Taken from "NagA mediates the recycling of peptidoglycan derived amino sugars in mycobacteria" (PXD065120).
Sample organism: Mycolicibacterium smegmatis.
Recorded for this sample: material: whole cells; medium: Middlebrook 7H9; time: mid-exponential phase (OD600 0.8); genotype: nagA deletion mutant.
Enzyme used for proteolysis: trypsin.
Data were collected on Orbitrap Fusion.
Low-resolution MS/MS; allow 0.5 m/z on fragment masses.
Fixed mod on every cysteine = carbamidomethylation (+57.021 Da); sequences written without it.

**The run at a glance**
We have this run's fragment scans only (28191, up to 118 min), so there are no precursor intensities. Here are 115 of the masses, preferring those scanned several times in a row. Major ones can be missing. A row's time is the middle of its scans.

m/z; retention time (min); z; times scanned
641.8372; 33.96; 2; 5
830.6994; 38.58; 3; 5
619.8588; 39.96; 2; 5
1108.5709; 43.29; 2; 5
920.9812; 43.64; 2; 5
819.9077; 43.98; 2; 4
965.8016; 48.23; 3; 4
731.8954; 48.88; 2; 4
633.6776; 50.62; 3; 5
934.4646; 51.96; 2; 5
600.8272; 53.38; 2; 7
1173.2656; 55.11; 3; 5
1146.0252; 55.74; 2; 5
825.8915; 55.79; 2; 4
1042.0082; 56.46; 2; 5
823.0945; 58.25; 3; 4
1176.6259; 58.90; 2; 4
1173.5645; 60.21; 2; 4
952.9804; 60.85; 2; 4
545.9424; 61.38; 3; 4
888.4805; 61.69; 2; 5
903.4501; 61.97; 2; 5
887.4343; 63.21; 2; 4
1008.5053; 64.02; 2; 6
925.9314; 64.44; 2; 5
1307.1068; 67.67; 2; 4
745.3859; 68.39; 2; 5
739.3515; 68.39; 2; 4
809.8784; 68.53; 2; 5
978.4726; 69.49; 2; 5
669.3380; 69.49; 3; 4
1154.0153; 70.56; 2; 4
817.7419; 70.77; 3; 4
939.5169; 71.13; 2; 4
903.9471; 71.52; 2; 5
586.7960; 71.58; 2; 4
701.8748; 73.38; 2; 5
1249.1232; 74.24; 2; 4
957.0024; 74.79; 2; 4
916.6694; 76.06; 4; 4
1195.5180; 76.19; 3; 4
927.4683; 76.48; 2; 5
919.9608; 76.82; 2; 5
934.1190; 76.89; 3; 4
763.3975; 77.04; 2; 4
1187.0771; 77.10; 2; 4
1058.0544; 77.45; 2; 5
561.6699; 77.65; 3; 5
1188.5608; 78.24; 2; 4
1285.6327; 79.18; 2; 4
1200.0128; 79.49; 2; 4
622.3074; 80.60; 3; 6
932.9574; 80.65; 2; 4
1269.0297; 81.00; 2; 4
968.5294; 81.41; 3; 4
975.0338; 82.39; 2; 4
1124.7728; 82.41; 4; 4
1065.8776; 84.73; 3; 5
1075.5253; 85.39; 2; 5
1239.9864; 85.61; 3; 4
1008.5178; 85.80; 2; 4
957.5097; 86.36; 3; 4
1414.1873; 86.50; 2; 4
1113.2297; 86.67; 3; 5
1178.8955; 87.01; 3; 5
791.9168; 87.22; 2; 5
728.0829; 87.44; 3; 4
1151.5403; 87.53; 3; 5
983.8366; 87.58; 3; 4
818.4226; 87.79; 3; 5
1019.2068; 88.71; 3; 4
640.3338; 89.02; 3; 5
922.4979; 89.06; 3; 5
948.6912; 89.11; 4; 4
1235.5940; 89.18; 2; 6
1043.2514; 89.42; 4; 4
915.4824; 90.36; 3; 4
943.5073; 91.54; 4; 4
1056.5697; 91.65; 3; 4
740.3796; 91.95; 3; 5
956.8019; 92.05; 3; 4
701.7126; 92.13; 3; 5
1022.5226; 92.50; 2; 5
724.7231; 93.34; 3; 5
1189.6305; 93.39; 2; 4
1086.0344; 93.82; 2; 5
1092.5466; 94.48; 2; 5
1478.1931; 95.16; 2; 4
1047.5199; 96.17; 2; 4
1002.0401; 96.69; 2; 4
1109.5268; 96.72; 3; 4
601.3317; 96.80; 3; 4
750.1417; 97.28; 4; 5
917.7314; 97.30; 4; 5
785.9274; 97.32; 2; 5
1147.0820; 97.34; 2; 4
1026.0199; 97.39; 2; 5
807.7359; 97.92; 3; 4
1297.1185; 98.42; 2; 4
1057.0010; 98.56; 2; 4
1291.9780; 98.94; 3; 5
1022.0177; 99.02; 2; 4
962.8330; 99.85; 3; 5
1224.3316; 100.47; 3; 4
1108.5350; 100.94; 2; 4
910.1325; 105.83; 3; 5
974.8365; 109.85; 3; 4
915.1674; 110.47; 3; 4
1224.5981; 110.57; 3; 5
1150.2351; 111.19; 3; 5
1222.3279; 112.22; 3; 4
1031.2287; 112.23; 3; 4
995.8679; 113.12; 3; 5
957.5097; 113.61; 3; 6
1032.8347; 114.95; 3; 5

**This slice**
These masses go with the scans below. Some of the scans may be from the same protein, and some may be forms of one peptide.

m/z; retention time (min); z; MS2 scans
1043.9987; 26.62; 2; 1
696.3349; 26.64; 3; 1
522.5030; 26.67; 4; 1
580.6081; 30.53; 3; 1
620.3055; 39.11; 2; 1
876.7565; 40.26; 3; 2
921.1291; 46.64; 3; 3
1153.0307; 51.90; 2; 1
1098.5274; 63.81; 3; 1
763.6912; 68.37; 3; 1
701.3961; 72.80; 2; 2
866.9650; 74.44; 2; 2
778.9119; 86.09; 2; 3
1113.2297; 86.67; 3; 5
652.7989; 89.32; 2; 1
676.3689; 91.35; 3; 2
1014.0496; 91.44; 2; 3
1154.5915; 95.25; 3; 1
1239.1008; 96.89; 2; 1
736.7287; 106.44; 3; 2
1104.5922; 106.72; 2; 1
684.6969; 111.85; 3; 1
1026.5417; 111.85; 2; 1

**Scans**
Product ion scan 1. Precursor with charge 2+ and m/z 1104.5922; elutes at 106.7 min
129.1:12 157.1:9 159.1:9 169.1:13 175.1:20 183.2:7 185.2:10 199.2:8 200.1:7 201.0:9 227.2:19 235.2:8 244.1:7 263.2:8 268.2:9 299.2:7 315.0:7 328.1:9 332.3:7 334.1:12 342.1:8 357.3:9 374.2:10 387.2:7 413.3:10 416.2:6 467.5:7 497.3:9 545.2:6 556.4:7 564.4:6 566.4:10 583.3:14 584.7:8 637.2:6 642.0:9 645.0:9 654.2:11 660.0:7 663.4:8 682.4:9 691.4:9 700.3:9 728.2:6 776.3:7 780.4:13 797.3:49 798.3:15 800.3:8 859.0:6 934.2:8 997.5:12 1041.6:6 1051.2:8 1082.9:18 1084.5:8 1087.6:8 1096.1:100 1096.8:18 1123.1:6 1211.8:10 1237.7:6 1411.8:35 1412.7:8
Suggested sequence: RYFNTDAESVVVAVLQGLAR (confidence 0.99)
From: Pyruvate dehydrogenase E1 component (aceE, A0R0B0)
Ion assignments:
ion	m/z
p-H2O++	1096.1
b6	797.3
y14	1411.8
y1	175.1
b6 isotope	798.3
b6-NH3	780.4
b8	997.5
a1	129.1
y12	1211.8
b11++	642.0
b12++	691.4
b5	682.4
y1-H2O	157.1
y14 isotope	1412.7
y3-NH3	342.1
b9	1084.5
b14++	776.3
b4-NH3	564.4
y4	416.2

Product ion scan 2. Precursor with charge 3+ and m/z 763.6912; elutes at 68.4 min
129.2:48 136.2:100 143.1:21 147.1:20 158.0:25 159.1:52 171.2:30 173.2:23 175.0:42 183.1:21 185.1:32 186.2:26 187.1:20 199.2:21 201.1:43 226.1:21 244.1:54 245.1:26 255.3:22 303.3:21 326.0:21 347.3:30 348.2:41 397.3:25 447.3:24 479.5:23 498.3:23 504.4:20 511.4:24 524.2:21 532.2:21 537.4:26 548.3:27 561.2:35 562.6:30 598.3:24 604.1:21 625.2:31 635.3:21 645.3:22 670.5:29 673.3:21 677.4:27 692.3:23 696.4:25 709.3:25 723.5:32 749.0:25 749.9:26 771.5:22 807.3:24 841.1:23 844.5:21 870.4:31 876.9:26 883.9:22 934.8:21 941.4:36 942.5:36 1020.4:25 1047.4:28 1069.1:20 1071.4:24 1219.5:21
Suggested sequence: KPIAETTEAEYDSMFDINSK (confidence 0.90)
From: Short-chain dehydrogenase/reductase SDR (MSMEI_4230, I7GBW4)
Ion assignments:
ion	m/z
imm. Y	136.2
y1-H2O	129.2
y3	348.2
y8 or b9	941.4
y6	723.5
b8	870.4
b2	226.1
y10	1219.5
y1	147.1

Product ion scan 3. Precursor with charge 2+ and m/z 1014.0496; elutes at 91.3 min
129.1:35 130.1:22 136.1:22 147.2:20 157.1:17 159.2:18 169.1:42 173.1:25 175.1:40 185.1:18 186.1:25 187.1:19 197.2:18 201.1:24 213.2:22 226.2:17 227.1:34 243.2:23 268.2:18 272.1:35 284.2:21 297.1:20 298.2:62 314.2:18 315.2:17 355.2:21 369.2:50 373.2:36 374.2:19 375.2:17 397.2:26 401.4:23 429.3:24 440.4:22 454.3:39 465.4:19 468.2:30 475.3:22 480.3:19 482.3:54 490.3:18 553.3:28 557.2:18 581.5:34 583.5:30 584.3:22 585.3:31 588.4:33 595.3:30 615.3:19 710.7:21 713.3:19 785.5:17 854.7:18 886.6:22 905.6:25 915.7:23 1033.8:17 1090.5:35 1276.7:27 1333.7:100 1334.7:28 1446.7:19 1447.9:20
Suggested sequence: VPAEALLGGEGQAFVIAQTR (confidence 0.99)
From: Acyl-CoA dehydrogenase (MSMEG_4826, A0R1P4)
Ion assignments:
ion	m/z
y13	1333.7
a4	369.2
a2	169.1
y1	175.1
y10	1090.5
b6	581.5
y5	588.4
b5	468.2
y13 isotope	1334.7
a6	553.3
y12	1276.7
b4	397.2
y8	905.6
a5	440.4
y4	475.3
y14 isotope	1447.9
y14	1446.7
b2	197.2
b3	268.2
y1-H2O	157.1
y9	1033.8

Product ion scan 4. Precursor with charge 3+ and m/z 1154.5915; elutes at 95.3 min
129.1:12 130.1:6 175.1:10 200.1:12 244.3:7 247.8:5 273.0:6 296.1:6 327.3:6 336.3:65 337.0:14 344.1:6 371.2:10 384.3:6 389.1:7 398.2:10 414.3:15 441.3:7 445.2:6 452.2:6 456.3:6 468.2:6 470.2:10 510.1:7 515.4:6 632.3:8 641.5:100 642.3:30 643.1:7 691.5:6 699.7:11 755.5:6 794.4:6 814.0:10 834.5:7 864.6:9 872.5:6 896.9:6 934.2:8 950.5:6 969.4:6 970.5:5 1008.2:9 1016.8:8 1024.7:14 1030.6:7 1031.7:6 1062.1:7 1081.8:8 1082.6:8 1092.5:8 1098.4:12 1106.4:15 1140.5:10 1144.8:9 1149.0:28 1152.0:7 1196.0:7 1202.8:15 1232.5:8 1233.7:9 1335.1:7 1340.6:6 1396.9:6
Suggested sequence: AVPEQIRPWVPGTYVTLGTDGFGFSDTRPAAR (confidence 0.90)
From: Pyruvate dehydrogenase E1 component (aceE, A0R0B0)
Ion assignments:
ion	m/z
y12++	641.5
y6++	336.3
p-H2O+++	1149.0
y4	414.3
b19-H2O++	1024.7
y1	175.1
b7++	398.2
y16++	834.5
b7	794.4

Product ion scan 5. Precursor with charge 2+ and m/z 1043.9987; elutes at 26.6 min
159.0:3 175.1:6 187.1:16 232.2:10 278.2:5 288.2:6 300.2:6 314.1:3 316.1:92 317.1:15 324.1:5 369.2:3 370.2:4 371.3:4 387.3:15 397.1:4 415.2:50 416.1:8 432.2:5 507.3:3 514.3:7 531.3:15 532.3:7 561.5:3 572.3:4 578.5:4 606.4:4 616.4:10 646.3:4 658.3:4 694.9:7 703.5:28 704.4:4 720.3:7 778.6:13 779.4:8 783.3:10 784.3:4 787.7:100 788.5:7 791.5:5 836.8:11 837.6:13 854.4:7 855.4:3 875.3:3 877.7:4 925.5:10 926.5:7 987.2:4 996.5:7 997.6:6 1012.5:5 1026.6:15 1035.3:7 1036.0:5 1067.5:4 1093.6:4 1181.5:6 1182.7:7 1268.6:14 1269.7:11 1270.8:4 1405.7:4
Suggested sequence: DAEVVPAHSNAAAAHDVAEGR (confidence 0.99)
From: Prephenate dehydratase (pheA, A0R643)
Ion assignments:
ion	m/z
y16++	787.7
b3	316.1
b4	415.2
y14++	703.5
b2	187.1
a4	387.3
y5	531.3
y13	1268.6
y16-H2O++ or b16++	778.6
y13 isotope	1269.7
y17++	836.8
y7	783.3
y2	232.2
y9	925.5
b4 isotope	416.1
y10	996.5
y8	854.4
y9 isotope	926.5
y5 isotope	532.3
y12	1181.5
y1	175.1
a3	288.2
a8	791.5
y4	432.2
y6	646.3
y7 isotope	784.3
y11	1067.5
b4-H2O	397.1
y14	1405.7
y8 isotope	855.4
a2	159.0

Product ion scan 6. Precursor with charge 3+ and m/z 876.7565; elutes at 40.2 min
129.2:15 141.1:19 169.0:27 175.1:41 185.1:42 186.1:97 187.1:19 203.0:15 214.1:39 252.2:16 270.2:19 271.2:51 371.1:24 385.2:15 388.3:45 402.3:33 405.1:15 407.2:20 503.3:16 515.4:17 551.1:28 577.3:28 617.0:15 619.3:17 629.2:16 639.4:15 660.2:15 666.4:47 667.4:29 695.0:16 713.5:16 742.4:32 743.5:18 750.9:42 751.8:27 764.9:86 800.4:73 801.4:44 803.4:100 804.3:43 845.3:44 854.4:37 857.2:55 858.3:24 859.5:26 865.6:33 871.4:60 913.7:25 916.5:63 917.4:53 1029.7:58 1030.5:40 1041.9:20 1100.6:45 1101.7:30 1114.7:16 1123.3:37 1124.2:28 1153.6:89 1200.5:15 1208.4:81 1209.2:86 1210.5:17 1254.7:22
Suggested sequence: NVGLYGERDNEGSHALIHYDNVR (confidence 0.99)
From: Acyl-CoA dehydrogenase (MSMEG_4826, A0R1P4)
Ion assignments:
ion	m/z
y6	803.4
a2	186.1
b14++	764.9
y21++	1208.4
b15++	800.4
y7	916.5
y8	1029.7
b16++	857.2
b3	271.2
y5	666.4
y9	1100.6
y3	388.3
y6 isotope	804.3
y1	175.1
y8 isotope	1030.5
b2	214.1
y19++	1123.3
y6++	402.3
y9 isotope	1101.7
y9++ or b10-H2O++	551.1
b17++	913.7
y18++	1041.9
y8++	515.4
y10++	619.3
y4	503.3
y4++	252.2
y18+++	695.0

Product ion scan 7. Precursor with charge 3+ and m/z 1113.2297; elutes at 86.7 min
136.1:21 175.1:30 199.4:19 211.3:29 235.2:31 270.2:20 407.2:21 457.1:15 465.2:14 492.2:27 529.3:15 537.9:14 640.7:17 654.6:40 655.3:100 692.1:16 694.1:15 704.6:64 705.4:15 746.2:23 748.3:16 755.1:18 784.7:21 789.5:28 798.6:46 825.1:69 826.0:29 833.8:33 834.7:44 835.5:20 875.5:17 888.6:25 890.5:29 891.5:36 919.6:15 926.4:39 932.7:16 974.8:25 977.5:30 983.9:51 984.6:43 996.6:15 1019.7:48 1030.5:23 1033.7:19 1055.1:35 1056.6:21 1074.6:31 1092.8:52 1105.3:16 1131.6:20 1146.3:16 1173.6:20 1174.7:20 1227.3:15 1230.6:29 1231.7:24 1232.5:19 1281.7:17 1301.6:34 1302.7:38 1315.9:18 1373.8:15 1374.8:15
Suggested sequence: LRHPDEPAGTPHVTSALADAAGPVIAVSDWMR (confidence 0.99)
From: Pyruvate dehydrogenase E1 component (aceE, A0R0B0)
Ion assignments:
ion	m/z
b16-H2O++	825.1
b13++	704.6
b19++	983.9
b15++	798.6
b18++	926.4
y12	1301.6
b16++	833.8
b10	1074.6
y1	175.1
y8	977.5
b17++	890.5
y11	1230.6
y3	492.2
y11 isotope	1231.7
b3	407.2
b10-H2O	1056.6
b2	270.2
b23++	1131.6
y10	1173.6
b14++ or b23+++	755.1
b6	748.3
y5	694.1
b10++	537.9

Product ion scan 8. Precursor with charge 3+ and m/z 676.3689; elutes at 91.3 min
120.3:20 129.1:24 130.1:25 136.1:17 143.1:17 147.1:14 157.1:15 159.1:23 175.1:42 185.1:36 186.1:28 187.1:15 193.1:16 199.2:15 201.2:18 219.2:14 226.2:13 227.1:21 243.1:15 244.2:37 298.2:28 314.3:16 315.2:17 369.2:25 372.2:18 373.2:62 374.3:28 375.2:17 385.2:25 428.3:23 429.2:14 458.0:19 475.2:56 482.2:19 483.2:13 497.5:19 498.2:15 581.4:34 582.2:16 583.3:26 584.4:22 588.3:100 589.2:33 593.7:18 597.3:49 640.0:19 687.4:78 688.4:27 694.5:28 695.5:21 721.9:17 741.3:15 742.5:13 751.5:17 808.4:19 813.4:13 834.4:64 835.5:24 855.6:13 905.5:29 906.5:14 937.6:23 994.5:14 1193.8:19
The same neutral mass as scan 3, at another charge and at about the same time. The peaks in common include scan 3's b6, y1, y4, y5 and y8.
Suggested sequence: VPAEALLGGEGQAFVIAQTR (confidence 0.98)
From: Acyl-CoA dehydrogenase (MSMEG_4826, A0R1P4)
Ion assignments:
ion	m/z
y5	588.3
y6	687.4
y7	834.4
y4	475.2
b13++	597.3
y1	175.1
b6	581.4
y5 isotope	589.2
y8	905.5
b7	694.5
y6 isotope	688.4
a4	369.2
y7 isotope	835.5
b10	937.6
b9	808.4
b13	1193.8
b8	751.5
b6 isotope	582.2
y1-H2O	157.1
y8 isotope	906.5
b11	994.5

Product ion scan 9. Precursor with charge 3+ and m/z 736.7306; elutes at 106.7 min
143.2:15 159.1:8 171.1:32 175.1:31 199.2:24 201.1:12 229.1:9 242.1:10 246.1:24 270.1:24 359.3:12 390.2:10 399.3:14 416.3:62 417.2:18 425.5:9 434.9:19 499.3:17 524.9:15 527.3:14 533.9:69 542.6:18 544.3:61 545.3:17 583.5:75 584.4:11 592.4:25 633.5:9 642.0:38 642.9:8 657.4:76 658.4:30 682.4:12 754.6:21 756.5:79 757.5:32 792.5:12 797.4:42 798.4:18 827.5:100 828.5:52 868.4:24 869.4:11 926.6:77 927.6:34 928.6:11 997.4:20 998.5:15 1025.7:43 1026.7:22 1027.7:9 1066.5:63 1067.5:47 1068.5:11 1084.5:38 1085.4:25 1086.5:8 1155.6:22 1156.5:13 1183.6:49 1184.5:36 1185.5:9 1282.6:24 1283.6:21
The same neutral mass as scan 1, in a different charge state and at about the same time. Recurring here: scan 1's b5, b6, b8, b9, b11++, y1 and y4.
Suggested sequence: RYFNTDAESVVVAVLQGLAR (confidence 0.99)
From: Pyruvate dehydrogenase E1 component (aceE, A0R0B0)
Ion assignments:
ion	m/z
y8	827.5
y7	756.5
y9	926.6
y6	657.4
b10-H2O++	583.5
b9-H2O	1066.5
y4	416.3
y5	544.3
y8 isotope	828.5
b10	1183.6
b9-H2O isotope	1067.5
y10	1025.7
b6	797.4
b11++	642.0
b9	1084.5
b10 isotope	1184.5
y9 isotope	927.6
y7 isotope	757.5
y1	175.1
y6 isotope	658.4
b10++	592.4
b9 isotope	1085.4
b7	868.4
b11	1282.6
y2	246.1
b11 isotope	1283.6
b8	997.4
b7++	434.9
b6 isotope	798.4
y4 isotope	417.2
y5 isotope	545.3
b8++	499.3
b8 isotope	998.5
b6++ or y4-NH3	399.3
b5	682.4
y3	359.3
b7 isotope	869.4
y2-NH3	229.1

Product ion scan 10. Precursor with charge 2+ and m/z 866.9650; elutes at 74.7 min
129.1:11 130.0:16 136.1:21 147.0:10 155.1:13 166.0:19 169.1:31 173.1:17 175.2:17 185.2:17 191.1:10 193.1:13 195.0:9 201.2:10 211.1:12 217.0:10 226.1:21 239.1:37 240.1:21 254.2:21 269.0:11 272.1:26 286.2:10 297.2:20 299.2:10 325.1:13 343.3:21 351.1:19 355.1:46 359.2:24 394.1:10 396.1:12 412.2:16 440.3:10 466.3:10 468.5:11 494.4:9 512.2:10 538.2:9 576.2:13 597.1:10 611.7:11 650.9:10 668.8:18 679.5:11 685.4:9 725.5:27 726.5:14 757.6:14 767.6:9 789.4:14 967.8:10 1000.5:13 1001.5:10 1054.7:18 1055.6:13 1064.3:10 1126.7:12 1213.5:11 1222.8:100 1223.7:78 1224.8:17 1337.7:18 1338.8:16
Suggested sequence: VGPAADPASEIGPLVSPR (confidence 0.99)
From: Succinic semialdehyde dehydrogenase (MSMEG_0582, A0QQ05)
Ion assignments:
ion	m/z
y12	1222.8
y12 isotope	1223.7
y7	725.5
y2	272.1
y3	359.2
b3	254.2
a3	226.1
a4	297.2
y10	1054.7
y13	1337.7
y1	175.2
y13 isotope	1338.8
y7 isotope	726.5
b4	325.1
y10 isotope	1055.6
b8	679.5
a2	129.1
y4-H2O	440.3

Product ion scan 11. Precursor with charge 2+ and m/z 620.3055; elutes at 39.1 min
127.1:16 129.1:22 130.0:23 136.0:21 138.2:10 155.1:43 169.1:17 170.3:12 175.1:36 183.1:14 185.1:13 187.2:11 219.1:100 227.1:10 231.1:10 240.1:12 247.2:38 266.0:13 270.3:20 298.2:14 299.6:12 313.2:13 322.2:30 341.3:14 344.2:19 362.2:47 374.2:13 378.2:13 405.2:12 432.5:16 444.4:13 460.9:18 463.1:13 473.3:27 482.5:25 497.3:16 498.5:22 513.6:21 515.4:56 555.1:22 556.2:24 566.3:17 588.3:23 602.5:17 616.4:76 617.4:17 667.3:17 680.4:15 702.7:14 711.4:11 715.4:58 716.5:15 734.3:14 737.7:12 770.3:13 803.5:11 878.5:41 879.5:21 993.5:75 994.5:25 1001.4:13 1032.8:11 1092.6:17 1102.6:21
Suggested sequence: M[Oxidation]VDYVTPSGVR (confidence 0.99)
From: 2,3,4,5-tetrahydropyridine-2,6-dicarboxylate N-succinyltransferase (dapD, A0R2G5)
Ion assignments:
ion	m/z
a2	219.1
y6	616.4
y9	993.5
y7	715.4
y5	515.4
b3	362.2
y8	878.5
b2	247.2
y1	175.1
y9 isotope	994.5
imm. Y	136.0
y8 isotope	879.5
b3-H2O	344.2
y6 isotope	617.4
y10	1092.6
y7 isotope	716.5
y3-H2O	313.2

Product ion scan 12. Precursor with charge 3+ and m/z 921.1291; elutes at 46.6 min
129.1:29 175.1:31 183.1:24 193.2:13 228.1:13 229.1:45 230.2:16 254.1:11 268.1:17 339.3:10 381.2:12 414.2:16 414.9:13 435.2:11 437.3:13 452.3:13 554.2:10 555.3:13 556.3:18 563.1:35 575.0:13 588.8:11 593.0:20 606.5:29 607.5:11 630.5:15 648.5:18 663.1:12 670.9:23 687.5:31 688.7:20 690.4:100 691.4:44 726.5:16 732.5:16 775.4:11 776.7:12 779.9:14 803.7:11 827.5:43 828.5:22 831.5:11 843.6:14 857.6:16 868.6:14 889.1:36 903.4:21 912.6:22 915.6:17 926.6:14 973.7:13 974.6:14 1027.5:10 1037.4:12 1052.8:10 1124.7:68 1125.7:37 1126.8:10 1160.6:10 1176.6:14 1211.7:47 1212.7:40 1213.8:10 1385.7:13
Suggested sequence: VGPILNHDNSEM[Oxidation]QVSPTVHPGVYVR (confidence 0.99)
From: Glyoxalase/bleomycin resistance protein/dioxygenase (MSMEI_0591, I7FWP0)
Ion assignments:
ion	m/z
y6	690.4
y10	1124.7
y11	1211.7
y6 isotope	691.4
y7	827.5
y11 isotope	1212.7
y10 isotope	1125.7
y10++	563.1
y1	175.1
y11++	606.5
a2	129.1
y7 isotope	828.5
y7++	414.2
b13++	726.5
b11	1176.6
y8	926.6
y3	437.3
b11++	588.8
b3	254.1
y9 or b19-H2O++	1027.5

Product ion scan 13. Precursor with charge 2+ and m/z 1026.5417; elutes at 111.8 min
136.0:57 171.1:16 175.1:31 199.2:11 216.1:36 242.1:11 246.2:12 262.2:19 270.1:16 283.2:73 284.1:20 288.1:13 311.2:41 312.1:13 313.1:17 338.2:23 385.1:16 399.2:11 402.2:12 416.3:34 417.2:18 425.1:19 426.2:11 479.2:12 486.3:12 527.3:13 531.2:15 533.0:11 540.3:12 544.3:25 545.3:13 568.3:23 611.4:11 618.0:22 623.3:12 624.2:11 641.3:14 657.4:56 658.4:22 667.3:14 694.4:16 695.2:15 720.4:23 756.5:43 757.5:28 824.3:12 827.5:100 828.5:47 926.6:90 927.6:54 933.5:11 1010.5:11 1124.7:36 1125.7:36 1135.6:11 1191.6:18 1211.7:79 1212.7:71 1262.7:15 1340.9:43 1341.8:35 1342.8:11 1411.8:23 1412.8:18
Against scan 1, the neutral mass is about 156.10 Da lighter. The peaks in common include that scan's y1, y4, y12 and y14. Shifted by that mass: that scan's b6 to 641.3 (b5 here).
Suggested sequence: YFNTDAESVVVAVLQGLAR (confidence 0.99)
From: Pyruvate dehydrogenase E1 component (aceE, A0R0B0)
Ion assignments:
ion	m/z
y8	827.5
y9	926.6
y12	1211.7
a2	283.2
y12 isotope	1212.7
y6	657.4
y9 isotope	927.6
y8 isotope	828.5
y7	756.5
y13	1340.9
b2	311.2
y11	1124.7
y13 isotope	1341.8
y4	416.3
y1	175.1
y5	544.3
y14	1411.8
y6 isotope	658.4
b3	425.1
y14 isotope	1412.8
b6-H2O	694.4
b5	641.3
y5-NH3	527.3
b5-H2O	623.3
y2	246.2
b7-NH3	824.3
b9-NH3	1010.5
y4-NH3	399.2

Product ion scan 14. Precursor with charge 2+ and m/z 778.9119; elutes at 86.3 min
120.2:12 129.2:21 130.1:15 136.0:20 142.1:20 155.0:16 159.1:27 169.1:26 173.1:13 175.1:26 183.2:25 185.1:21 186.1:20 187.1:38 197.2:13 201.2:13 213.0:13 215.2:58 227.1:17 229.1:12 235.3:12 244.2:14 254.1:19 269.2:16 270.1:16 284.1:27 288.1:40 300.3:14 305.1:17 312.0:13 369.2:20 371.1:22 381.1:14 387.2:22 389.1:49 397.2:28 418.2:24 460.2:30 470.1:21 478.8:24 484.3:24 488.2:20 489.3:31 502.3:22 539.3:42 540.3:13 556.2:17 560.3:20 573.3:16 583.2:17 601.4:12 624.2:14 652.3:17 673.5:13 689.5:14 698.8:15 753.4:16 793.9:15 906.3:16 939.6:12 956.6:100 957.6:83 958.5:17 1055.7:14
Suggested sequence: LTGDDVPADLAALTGK (confidence 0.99)
From: 2,3,4,5-tetrahydropyridine-2,6-dicarboxylate N-succinyltransferase (dapD, A0R2G5)
Ion assignments:
ion	m/z
y10	956.6
b2	215.2
a2	187.1
y5	489.3
b5-H2O	484.3
y4	418.2
y10++	478.8
b4	387.2
b5	502.3
y1-H2O	129.2
b4-H2O	369.2
y6	560.3
b3-H2O	254.1
y3	305.1
a6	573.3
a3	244.2
y11	1055.7
b2-H2O	197.2
y7	673.5
b6	601.4
y10-NH3	939.6

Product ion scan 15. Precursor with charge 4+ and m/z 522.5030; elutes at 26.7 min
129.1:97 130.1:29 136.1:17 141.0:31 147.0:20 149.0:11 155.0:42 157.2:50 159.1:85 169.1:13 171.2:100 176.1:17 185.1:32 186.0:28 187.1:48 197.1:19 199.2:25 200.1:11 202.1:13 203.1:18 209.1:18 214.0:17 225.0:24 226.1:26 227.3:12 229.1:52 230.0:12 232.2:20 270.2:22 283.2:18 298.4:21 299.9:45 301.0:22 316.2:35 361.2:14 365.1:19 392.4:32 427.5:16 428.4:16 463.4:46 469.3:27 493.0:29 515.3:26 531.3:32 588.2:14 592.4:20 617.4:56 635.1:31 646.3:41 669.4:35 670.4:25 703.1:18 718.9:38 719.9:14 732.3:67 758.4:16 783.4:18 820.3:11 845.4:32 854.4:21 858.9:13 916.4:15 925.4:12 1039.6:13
Same neutral mass as scan 5, at another charge and at about the same time. Recurring here: scan 5's b2, b3, y2, y5, y6, y7, y8 and y9.
Suggested sequence: DAEVVPAHSNAAAAHDVAEGR (confidence 0.99)
From: Prephenate dehydratase (pheA, A0R643)
Ion assignments:
ion	m/z
a2	159.1
b13++	617.4
y1-H2O	157.2
b2	187.1
y6	646.3
b3	316.2
y7++	392.4
y5	531.3
y13++	635.1
y15+++	493.0
y8	854.4
y2	232.2
y7	783.4
y2-H2O	214.0
y3	361.2
b2-H2O	169.1
y9	925.4

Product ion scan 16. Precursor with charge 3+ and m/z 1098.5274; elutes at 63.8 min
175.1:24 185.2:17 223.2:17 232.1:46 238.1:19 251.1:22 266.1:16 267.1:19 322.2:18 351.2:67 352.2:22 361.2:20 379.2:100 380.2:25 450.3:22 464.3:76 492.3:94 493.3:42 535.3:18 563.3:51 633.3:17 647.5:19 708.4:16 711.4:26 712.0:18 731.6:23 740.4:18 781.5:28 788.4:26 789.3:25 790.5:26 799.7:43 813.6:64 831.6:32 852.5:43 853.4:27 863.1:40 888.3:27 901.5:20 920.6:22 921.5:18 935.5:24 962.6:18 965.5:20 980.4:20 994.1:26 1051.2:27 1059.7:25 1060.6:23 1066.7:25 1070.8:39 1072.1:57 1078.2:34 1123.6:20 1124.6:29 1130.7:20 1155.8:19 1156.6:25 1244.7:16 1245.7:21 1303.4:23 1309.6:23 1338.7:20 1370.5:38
Suggested sequence: LGAHLASGTTVM[Oxidation]HEGFVNFNAGTLGTSM[Oxidation]VEGR (confidence 0.90)
From: 2,3,4,5-tetrahydropyridine-2,6-dicarboxylate N-succinyltransferase (dapD, A0R2G5)
Ion assignments:
ion	m/z
b4	379.2
b5	492.3
a5	464.3
a4	351.2
b16++	813.6
b6	563.3
y2	232.1
y8	852.5
b5 isotope	493.3
b17++	863.1
y8 isotope	853.4
b14++	711.4
b9-H2O	790.5
b4 isotope	380.2
y1	175.1
y9	965.5
y3	361.2
y11	1123.6
a6	535.3

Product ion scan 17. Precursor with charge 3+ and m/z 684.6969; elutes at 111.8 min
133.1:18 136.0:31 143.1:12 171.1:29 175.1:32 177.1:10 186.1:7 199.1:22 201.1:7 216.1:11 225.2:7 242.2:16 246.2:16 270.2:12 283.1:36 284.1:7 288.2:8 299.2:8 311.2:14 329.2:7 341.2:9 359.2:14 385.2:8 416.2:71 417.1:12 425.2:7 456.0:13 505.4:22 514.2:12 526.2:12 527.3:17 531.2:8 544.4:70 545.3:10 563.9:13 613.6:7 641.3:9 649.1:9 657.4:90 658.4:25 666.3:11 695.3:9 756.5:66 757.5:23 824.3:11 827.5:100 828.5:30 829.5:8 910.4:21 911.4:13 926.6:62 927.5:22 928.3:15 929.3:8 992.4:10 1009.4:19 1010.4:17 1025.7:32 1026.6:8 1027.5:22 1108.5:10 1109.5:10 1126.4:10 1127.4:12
Same neutral mass as scan 13, in a different charge state and at about the same time. Shared peaks include scan 13's y1, y2, y4, y5, y6, y7, y8 and y9.
Suggested sequence: YFNTDAESVVVAVLQGLAR (confidence 0.99)
From: Pyruvate dehydrogenase E1 component (aceE, A0R0B0)
Ion assignments:
ion	m/z
y8	827.5
y6	657.4
y4	416.2
y5	544.4
y7	756.5
y9	926.6
a2	283.1
y1	175.1
y10	1025.7
imm. Y	136.0
y8 isotope	828.5
y6 isotope	658.4
y7 isotope	757.5
y9 isotope	927.5
b9	1027.5
b8-H2O	910.4
b9-H2O	1009.4
y5-NH3	527.3
y2	246.2
b2	311.2
y3	359.2
b10++	563.9
y4 isotope	417.1
b4	526.2
b9++	514.2
b10	1126.4
y5 isotope	545.3
b12++	649.1
b6-NH3	695.3
b5	641.3
y10 isotope	1026.6
b11++	613.6
b3	425.2
y6++	329.2

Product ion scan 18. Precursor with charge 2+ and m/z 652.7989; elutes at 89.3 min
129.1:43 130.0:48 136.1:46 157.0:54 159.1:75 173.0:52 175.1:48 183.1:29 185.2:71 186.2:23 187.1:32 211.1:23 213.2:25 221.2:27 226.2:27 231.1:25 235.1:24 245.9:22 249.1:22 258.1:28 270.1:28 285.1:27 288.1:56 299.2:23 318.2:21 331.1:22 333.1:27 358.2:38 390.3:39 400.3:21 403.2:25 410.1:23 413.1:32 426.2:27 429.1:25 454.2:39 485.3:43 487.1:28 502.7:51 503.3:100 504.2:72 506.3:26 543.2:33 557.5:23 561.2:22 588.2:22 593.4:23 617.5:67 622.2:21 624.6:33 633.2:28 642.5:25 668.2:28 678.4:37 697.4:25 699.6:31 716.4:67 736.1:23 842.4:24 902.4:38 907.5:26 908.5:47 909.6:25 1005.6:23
Suggested sequence: DGDDWVINGWK (confidence 0.99)
From: Acyl-CoA dehydrogenase (MSMEG_4826, A0R1P4)
Ion assignments:
ion	m/z
imm. W	159.1
y6	716.4
y5	617.5
b3	288.1
b2	173.0
y1-H2O	129.1
y3	390.3
y7	902.4
b3-H2O	270.1
y2	333.1
b4	403.2

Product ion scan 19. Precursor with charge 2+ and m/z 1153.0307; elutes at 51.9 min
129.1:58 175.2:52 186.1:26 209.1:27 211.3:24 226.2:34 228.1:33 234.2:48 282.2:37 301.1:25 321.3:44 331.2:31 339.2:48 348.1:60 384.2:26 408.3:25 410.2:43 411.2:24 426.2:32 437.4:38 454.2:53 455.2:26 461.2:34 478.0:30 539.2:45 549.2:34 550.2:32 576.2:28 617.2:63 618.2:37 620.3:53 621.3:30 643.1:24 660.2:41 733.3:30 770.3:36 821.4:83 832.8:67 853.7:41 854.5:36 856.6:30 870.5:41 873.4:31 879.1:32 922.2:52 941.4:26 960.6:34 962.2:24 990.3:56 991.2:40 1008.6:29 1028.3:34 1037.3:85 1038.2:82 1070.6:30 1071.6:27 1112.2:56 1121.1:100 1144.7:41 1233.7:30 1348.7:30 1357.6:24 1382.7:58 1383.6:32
Suggested sequence: KPIAETTEAEYDSM[Oxidation]FDINSK (confidence 0.99)
From: Short-chain dehydrogenase/reductase SDR (MSMEI_4230, I7GBW4)
Ion assignments:
ion	m/z
y3	348.1
y1-H2O	129.1
y2	234.2
b3	339.2
b5	539.2
b3-H2O	321.3
b4	410.2
b8 or y7	870.5
y4	461.2
b2	226.2
b12	1348.7
b11	1233.7
b10	1070.6
y5	576.2
b2-NH3	209.1
b9	941.4

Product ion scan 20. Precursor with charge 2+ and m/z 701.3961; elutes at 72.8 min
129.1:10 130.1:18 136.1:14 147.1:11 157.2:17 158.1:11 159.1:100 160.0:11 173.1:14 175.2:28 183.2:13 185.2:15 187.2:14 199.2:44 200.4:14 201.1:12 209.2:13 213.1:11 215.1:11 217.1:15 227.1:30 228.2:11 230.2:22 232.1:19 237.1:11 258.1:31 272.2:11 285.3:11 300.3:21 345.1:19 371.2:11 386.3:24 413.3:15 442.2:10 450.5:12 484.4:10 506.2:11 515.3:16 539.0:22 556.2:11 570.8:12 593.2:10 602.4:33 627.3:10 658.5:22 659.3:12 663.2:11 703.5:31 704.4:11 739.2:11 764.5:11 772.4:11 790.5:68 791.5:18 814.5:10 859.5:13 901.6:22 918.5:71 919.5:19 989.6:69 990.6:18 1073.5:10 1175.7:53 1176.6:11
Suggested sequence: LIWAQSTSGIIGR (confidence 0.99)
From: Dihydrofolate reductase (folA, I7FC10)
Ion assignments:
ion	m/z
imm. W	159.1
y9	918.5
y10	989.6
y8	790.5
y11	1175.7
a2	199.2
y6	602.4
y7	703.5
b2	227.1
y1	175.2
y3	345.1
y2	232.1
y9 isotope	919.5
y10 isotope	990.6
y8 isotope	791.5
y1-H2O	157.2
y5	515.3
b3	413.3
b2-H2O	209.2
a8	859.5
y7 isotope	704.4
y11 isotope	1176.6
b4	484.4

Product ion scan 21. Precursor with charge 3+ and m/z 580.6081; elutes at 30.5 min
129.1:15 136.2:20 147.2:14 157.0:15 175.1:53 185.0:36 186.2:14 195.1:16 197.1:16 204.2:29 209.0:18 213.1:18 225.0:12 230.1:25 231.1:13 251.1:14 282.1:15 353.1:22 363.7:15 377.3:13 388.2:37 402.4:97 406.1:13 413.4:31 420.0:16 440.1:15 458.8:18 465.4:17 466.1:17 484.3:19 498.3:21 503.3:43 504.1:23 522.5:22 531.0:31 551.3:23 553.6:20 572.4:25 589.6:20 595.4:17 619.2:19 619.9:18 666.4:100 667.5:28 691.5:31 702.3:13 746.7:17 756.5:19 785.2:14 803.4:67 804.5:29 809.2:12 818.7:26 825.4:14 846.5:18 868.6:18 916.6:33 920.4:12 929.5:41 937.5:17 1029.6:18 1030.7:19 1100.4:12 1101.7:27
Against scan 6, this peptide measures about 888.45 Da lighter. Shared peaks include that scan's y1, y3, y4, y5, y6, y6++, y7 and y8.
Suggested sequence: DNEGSHALIHYDNVR (confidence 0.99)
From: Acyl-CoA dehydrogenase (MSMEG_4826, A0R1P4)
Ion assignments:
ion	m/z
y5	666.4
y6++	402.4
y6	803.4
y1	175.1
y4	503.3
y3	388.2
y7	916.6
y12++	691.5
y6 isotope	804.5
y5 isotope	667.5
b2	230.1
y9++	551.3
imm. Y	136.2
b11++ or y10++	619.2
y8	1029.6
y7++	458.8
b2-NH3	213.1
b9	937.5

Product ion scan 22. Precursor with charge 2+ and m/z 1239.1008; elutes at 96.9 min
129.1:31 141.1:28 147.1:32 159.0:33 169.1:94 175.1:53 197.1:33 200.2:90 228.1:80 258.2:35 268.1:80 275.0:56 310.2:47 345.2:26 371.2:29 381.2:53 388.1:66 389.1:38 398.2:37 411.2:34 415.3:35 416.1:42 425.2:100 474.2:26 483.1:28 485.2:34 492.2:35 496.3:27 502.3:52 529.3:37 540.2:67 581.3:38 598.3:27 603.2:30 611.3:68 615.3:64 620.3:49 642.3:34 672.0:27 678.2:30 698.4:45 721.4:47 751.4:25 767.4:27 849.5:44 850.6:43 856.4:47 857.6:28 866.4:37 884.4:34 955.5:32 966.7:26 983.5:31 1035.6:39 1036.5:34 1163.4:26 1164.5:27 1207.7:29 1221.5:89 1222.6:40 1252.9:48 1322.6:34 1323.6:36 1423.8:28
Suggested sequence: APVLDDSWVATTGEWQTSTSGLR (confidence 0.99)
From: Dihydrofolate reductase (folA, I7FC10)
Ion assignments:
ion	m/z
b2	169.1
y11	1221.5
b3	268.1
b6	611.3
y1	175.1
b4	381.2
y6	620.3
a8	856.4
y7	721.4
b7	698.4
y8	849.5
y11 isotope	1222.6
y9	1035.6
b8-H2O	866.4
b8	884.4
y12	1322.6
imm. W	159.0
a9	955.5
b9	983.5
a2	141.1
y13	1423.8
y10	1164.5
b5	496.3
y3	345.2

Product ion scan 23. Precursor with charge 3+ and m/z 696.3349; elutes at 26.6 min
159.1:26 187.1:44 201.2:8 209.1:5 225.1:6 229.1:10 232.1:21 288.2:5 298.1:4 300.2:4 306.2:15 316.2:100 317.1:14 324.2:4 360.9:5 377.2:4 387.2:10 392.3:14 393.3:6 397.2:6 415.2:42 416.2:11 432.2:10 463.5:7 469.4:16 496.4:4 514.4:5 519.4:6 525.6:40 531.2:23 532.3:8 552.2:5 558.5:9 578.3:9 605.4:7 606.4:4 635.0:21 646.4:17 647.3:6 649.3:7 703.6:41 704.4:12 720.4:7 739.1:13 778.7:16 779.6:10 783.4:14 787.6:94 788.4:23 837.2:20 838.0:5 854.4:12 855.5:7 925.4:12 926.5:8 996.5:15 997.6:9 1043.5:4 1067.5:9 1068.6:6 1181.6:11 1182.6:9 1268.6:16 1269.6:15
Same neutral mass as scan 5, in a different charge state and at about the same time. Shared peaks include that scan's y9, y10, y11, y12, y13, y14++, y16++ and y17++.
Suggested sequence: DAEVVPAHSNAAAAHDVAEGR (confidence 0.99)
From: Prephenate dehydratase (pheA, A0R643)
Ion assignments:
ion	m/z
b3	316.2
y16++	787.6
b2	187.1
b4	415.2
y14++	703.6
y16+++	525.6
a2	159.1
y5	531.2
y13++	635.0
y2	232.1
y17++	837.2
y6	646.4
y13	1268.6
y14+++	469.4
y10	996.5
y13 isotope	1269.6
b6++	306.2
y7++	392.3
y7	783.4
y15++	739.1
y9	925.4
y8	854.4
b4 isotope	416.2
y12	1181.6
a4	387.2
y4	432.2
y11	1067.5
y12 isotope	1182.6
y17+++	558.5
y10 isotope	997.6
y9 isotope	926.5
y5 isotope	532.3
y8 isotope	855.5
y11 isotope	1068.6
y6 isotope	647.3
b4-H2O	397.2
a3	288.2
b3-H2O	298.1

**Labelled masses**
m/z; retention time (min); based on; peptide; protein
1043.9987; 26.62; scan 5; DAEVVPAHSNAAAAHDVAEGR; pheA
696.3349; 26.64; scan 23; DAEVVPAHSNAAAAHDVAEGR; pheA
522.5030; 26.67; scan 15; DAEVVPAHSNAAAAHDVAEGR; pheA
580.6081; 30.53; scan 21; DNEGSHALIHYDNVR; Acyl-CoA dehydrogenase (A0R1P4)
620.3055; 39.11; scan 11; M[Oxidation]VDYVTPSGVR; dapD
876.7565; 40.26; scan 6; NVGLYGERDNEGSHALIHYDNVR; Acyl-CoA dehydrogenase (A0R1P4)
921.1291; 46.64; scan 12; VGPILNHDNSEM[Oxidation]QVSPTVHPGVYVR; Glyoxalase/bleomycin resistance protein/dioxygenase (I7FWP0)
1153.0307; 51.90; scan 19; KPIAETTEAEYDSM[Oxidation]FDINSK; Short-chain dehydrogenase/reductase SDR (I7GBW4)
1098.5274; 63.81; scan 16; LGAHLASGTTVM[Oxidation]HEGFVNFNAGTLGTSM[Oxidation]VEGR; dapD
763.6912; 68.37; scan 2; KPIAETTEAEYDSMFDINSK; Short-chain dehydrogenase/reductase SDR (I7GBW4)
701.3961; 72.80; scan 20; LIWAQSTSGIIGR; folA
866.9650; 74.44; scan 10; VGPAADPASEIGPLVSPR; Succinic semialdehyde dehydrogenase (A0QQ05)
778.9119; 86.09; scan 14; LTGDDVPADLAALTGK; dapD
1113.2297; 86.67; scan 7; LRHPDEPAGTPHVTSALADAAGPVIAVSDWMR; aceE
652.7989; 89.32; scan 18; DGDDWVINGWK; Acyl-CoA dehydrogenase (A0R1P4)
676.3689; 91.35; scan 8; VPAEALLGGEGQAFVIAQTR; Acyl-CoA dehydrogenase (A0R1P4)
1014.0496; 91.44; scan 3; VPAEALLGGEGQAFVIAQTR; Acyl-CoA dehydrogenase (A0R1P4)
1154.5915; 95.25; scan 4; AVPEQIRPWVPGTYVTLGTDGFGFSDTRPAAR; aceE
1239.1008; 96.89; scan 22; APVLDDSWVATTGEWQTSTSGLR; folA
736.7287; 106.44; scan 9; RYFNTDAESVVVAVLQGLAR; aceE
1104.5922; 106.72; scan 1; RYFNTDAESVVVAVLQGLAR; aceE
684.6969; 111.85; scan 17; YFNTDAESVVVAVLQGLAR; aceE
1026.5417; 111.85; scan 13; YFNTDAESVVVAVLQGLAR; aceE

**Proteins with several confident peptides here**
- Scans 1, 4, 7, 9, 13 and 17: 4 peptides of Pyruvate dehydrogenase E1 component (aceE, A0R0B0). These scans cover residues 812-895 of its 929 residues.
- Scans 3, 6, 8, 18 and 21: 4 peptides of Acyl-CoA dehydrogenase (MSMEG_4826, A0R1P4). These scans cover residues 156-166 and 211-253 of its 433 residues.
- Scans 11, 14 and 16: 3 peptides of 2,3,4,5-tetrahydropyridine-2,6-dicarboxylate N-succinyltransferase (dapD, A0R2G5). These scans cover residues 39-54, 148-158 and 167-198 of its 314 residues.
- Scans 20 and 22: 2 peptides of Dihydrofolate reductase (folA, I7FC10). These scans cover residues 5-17 and 126-148 of its 156 residues.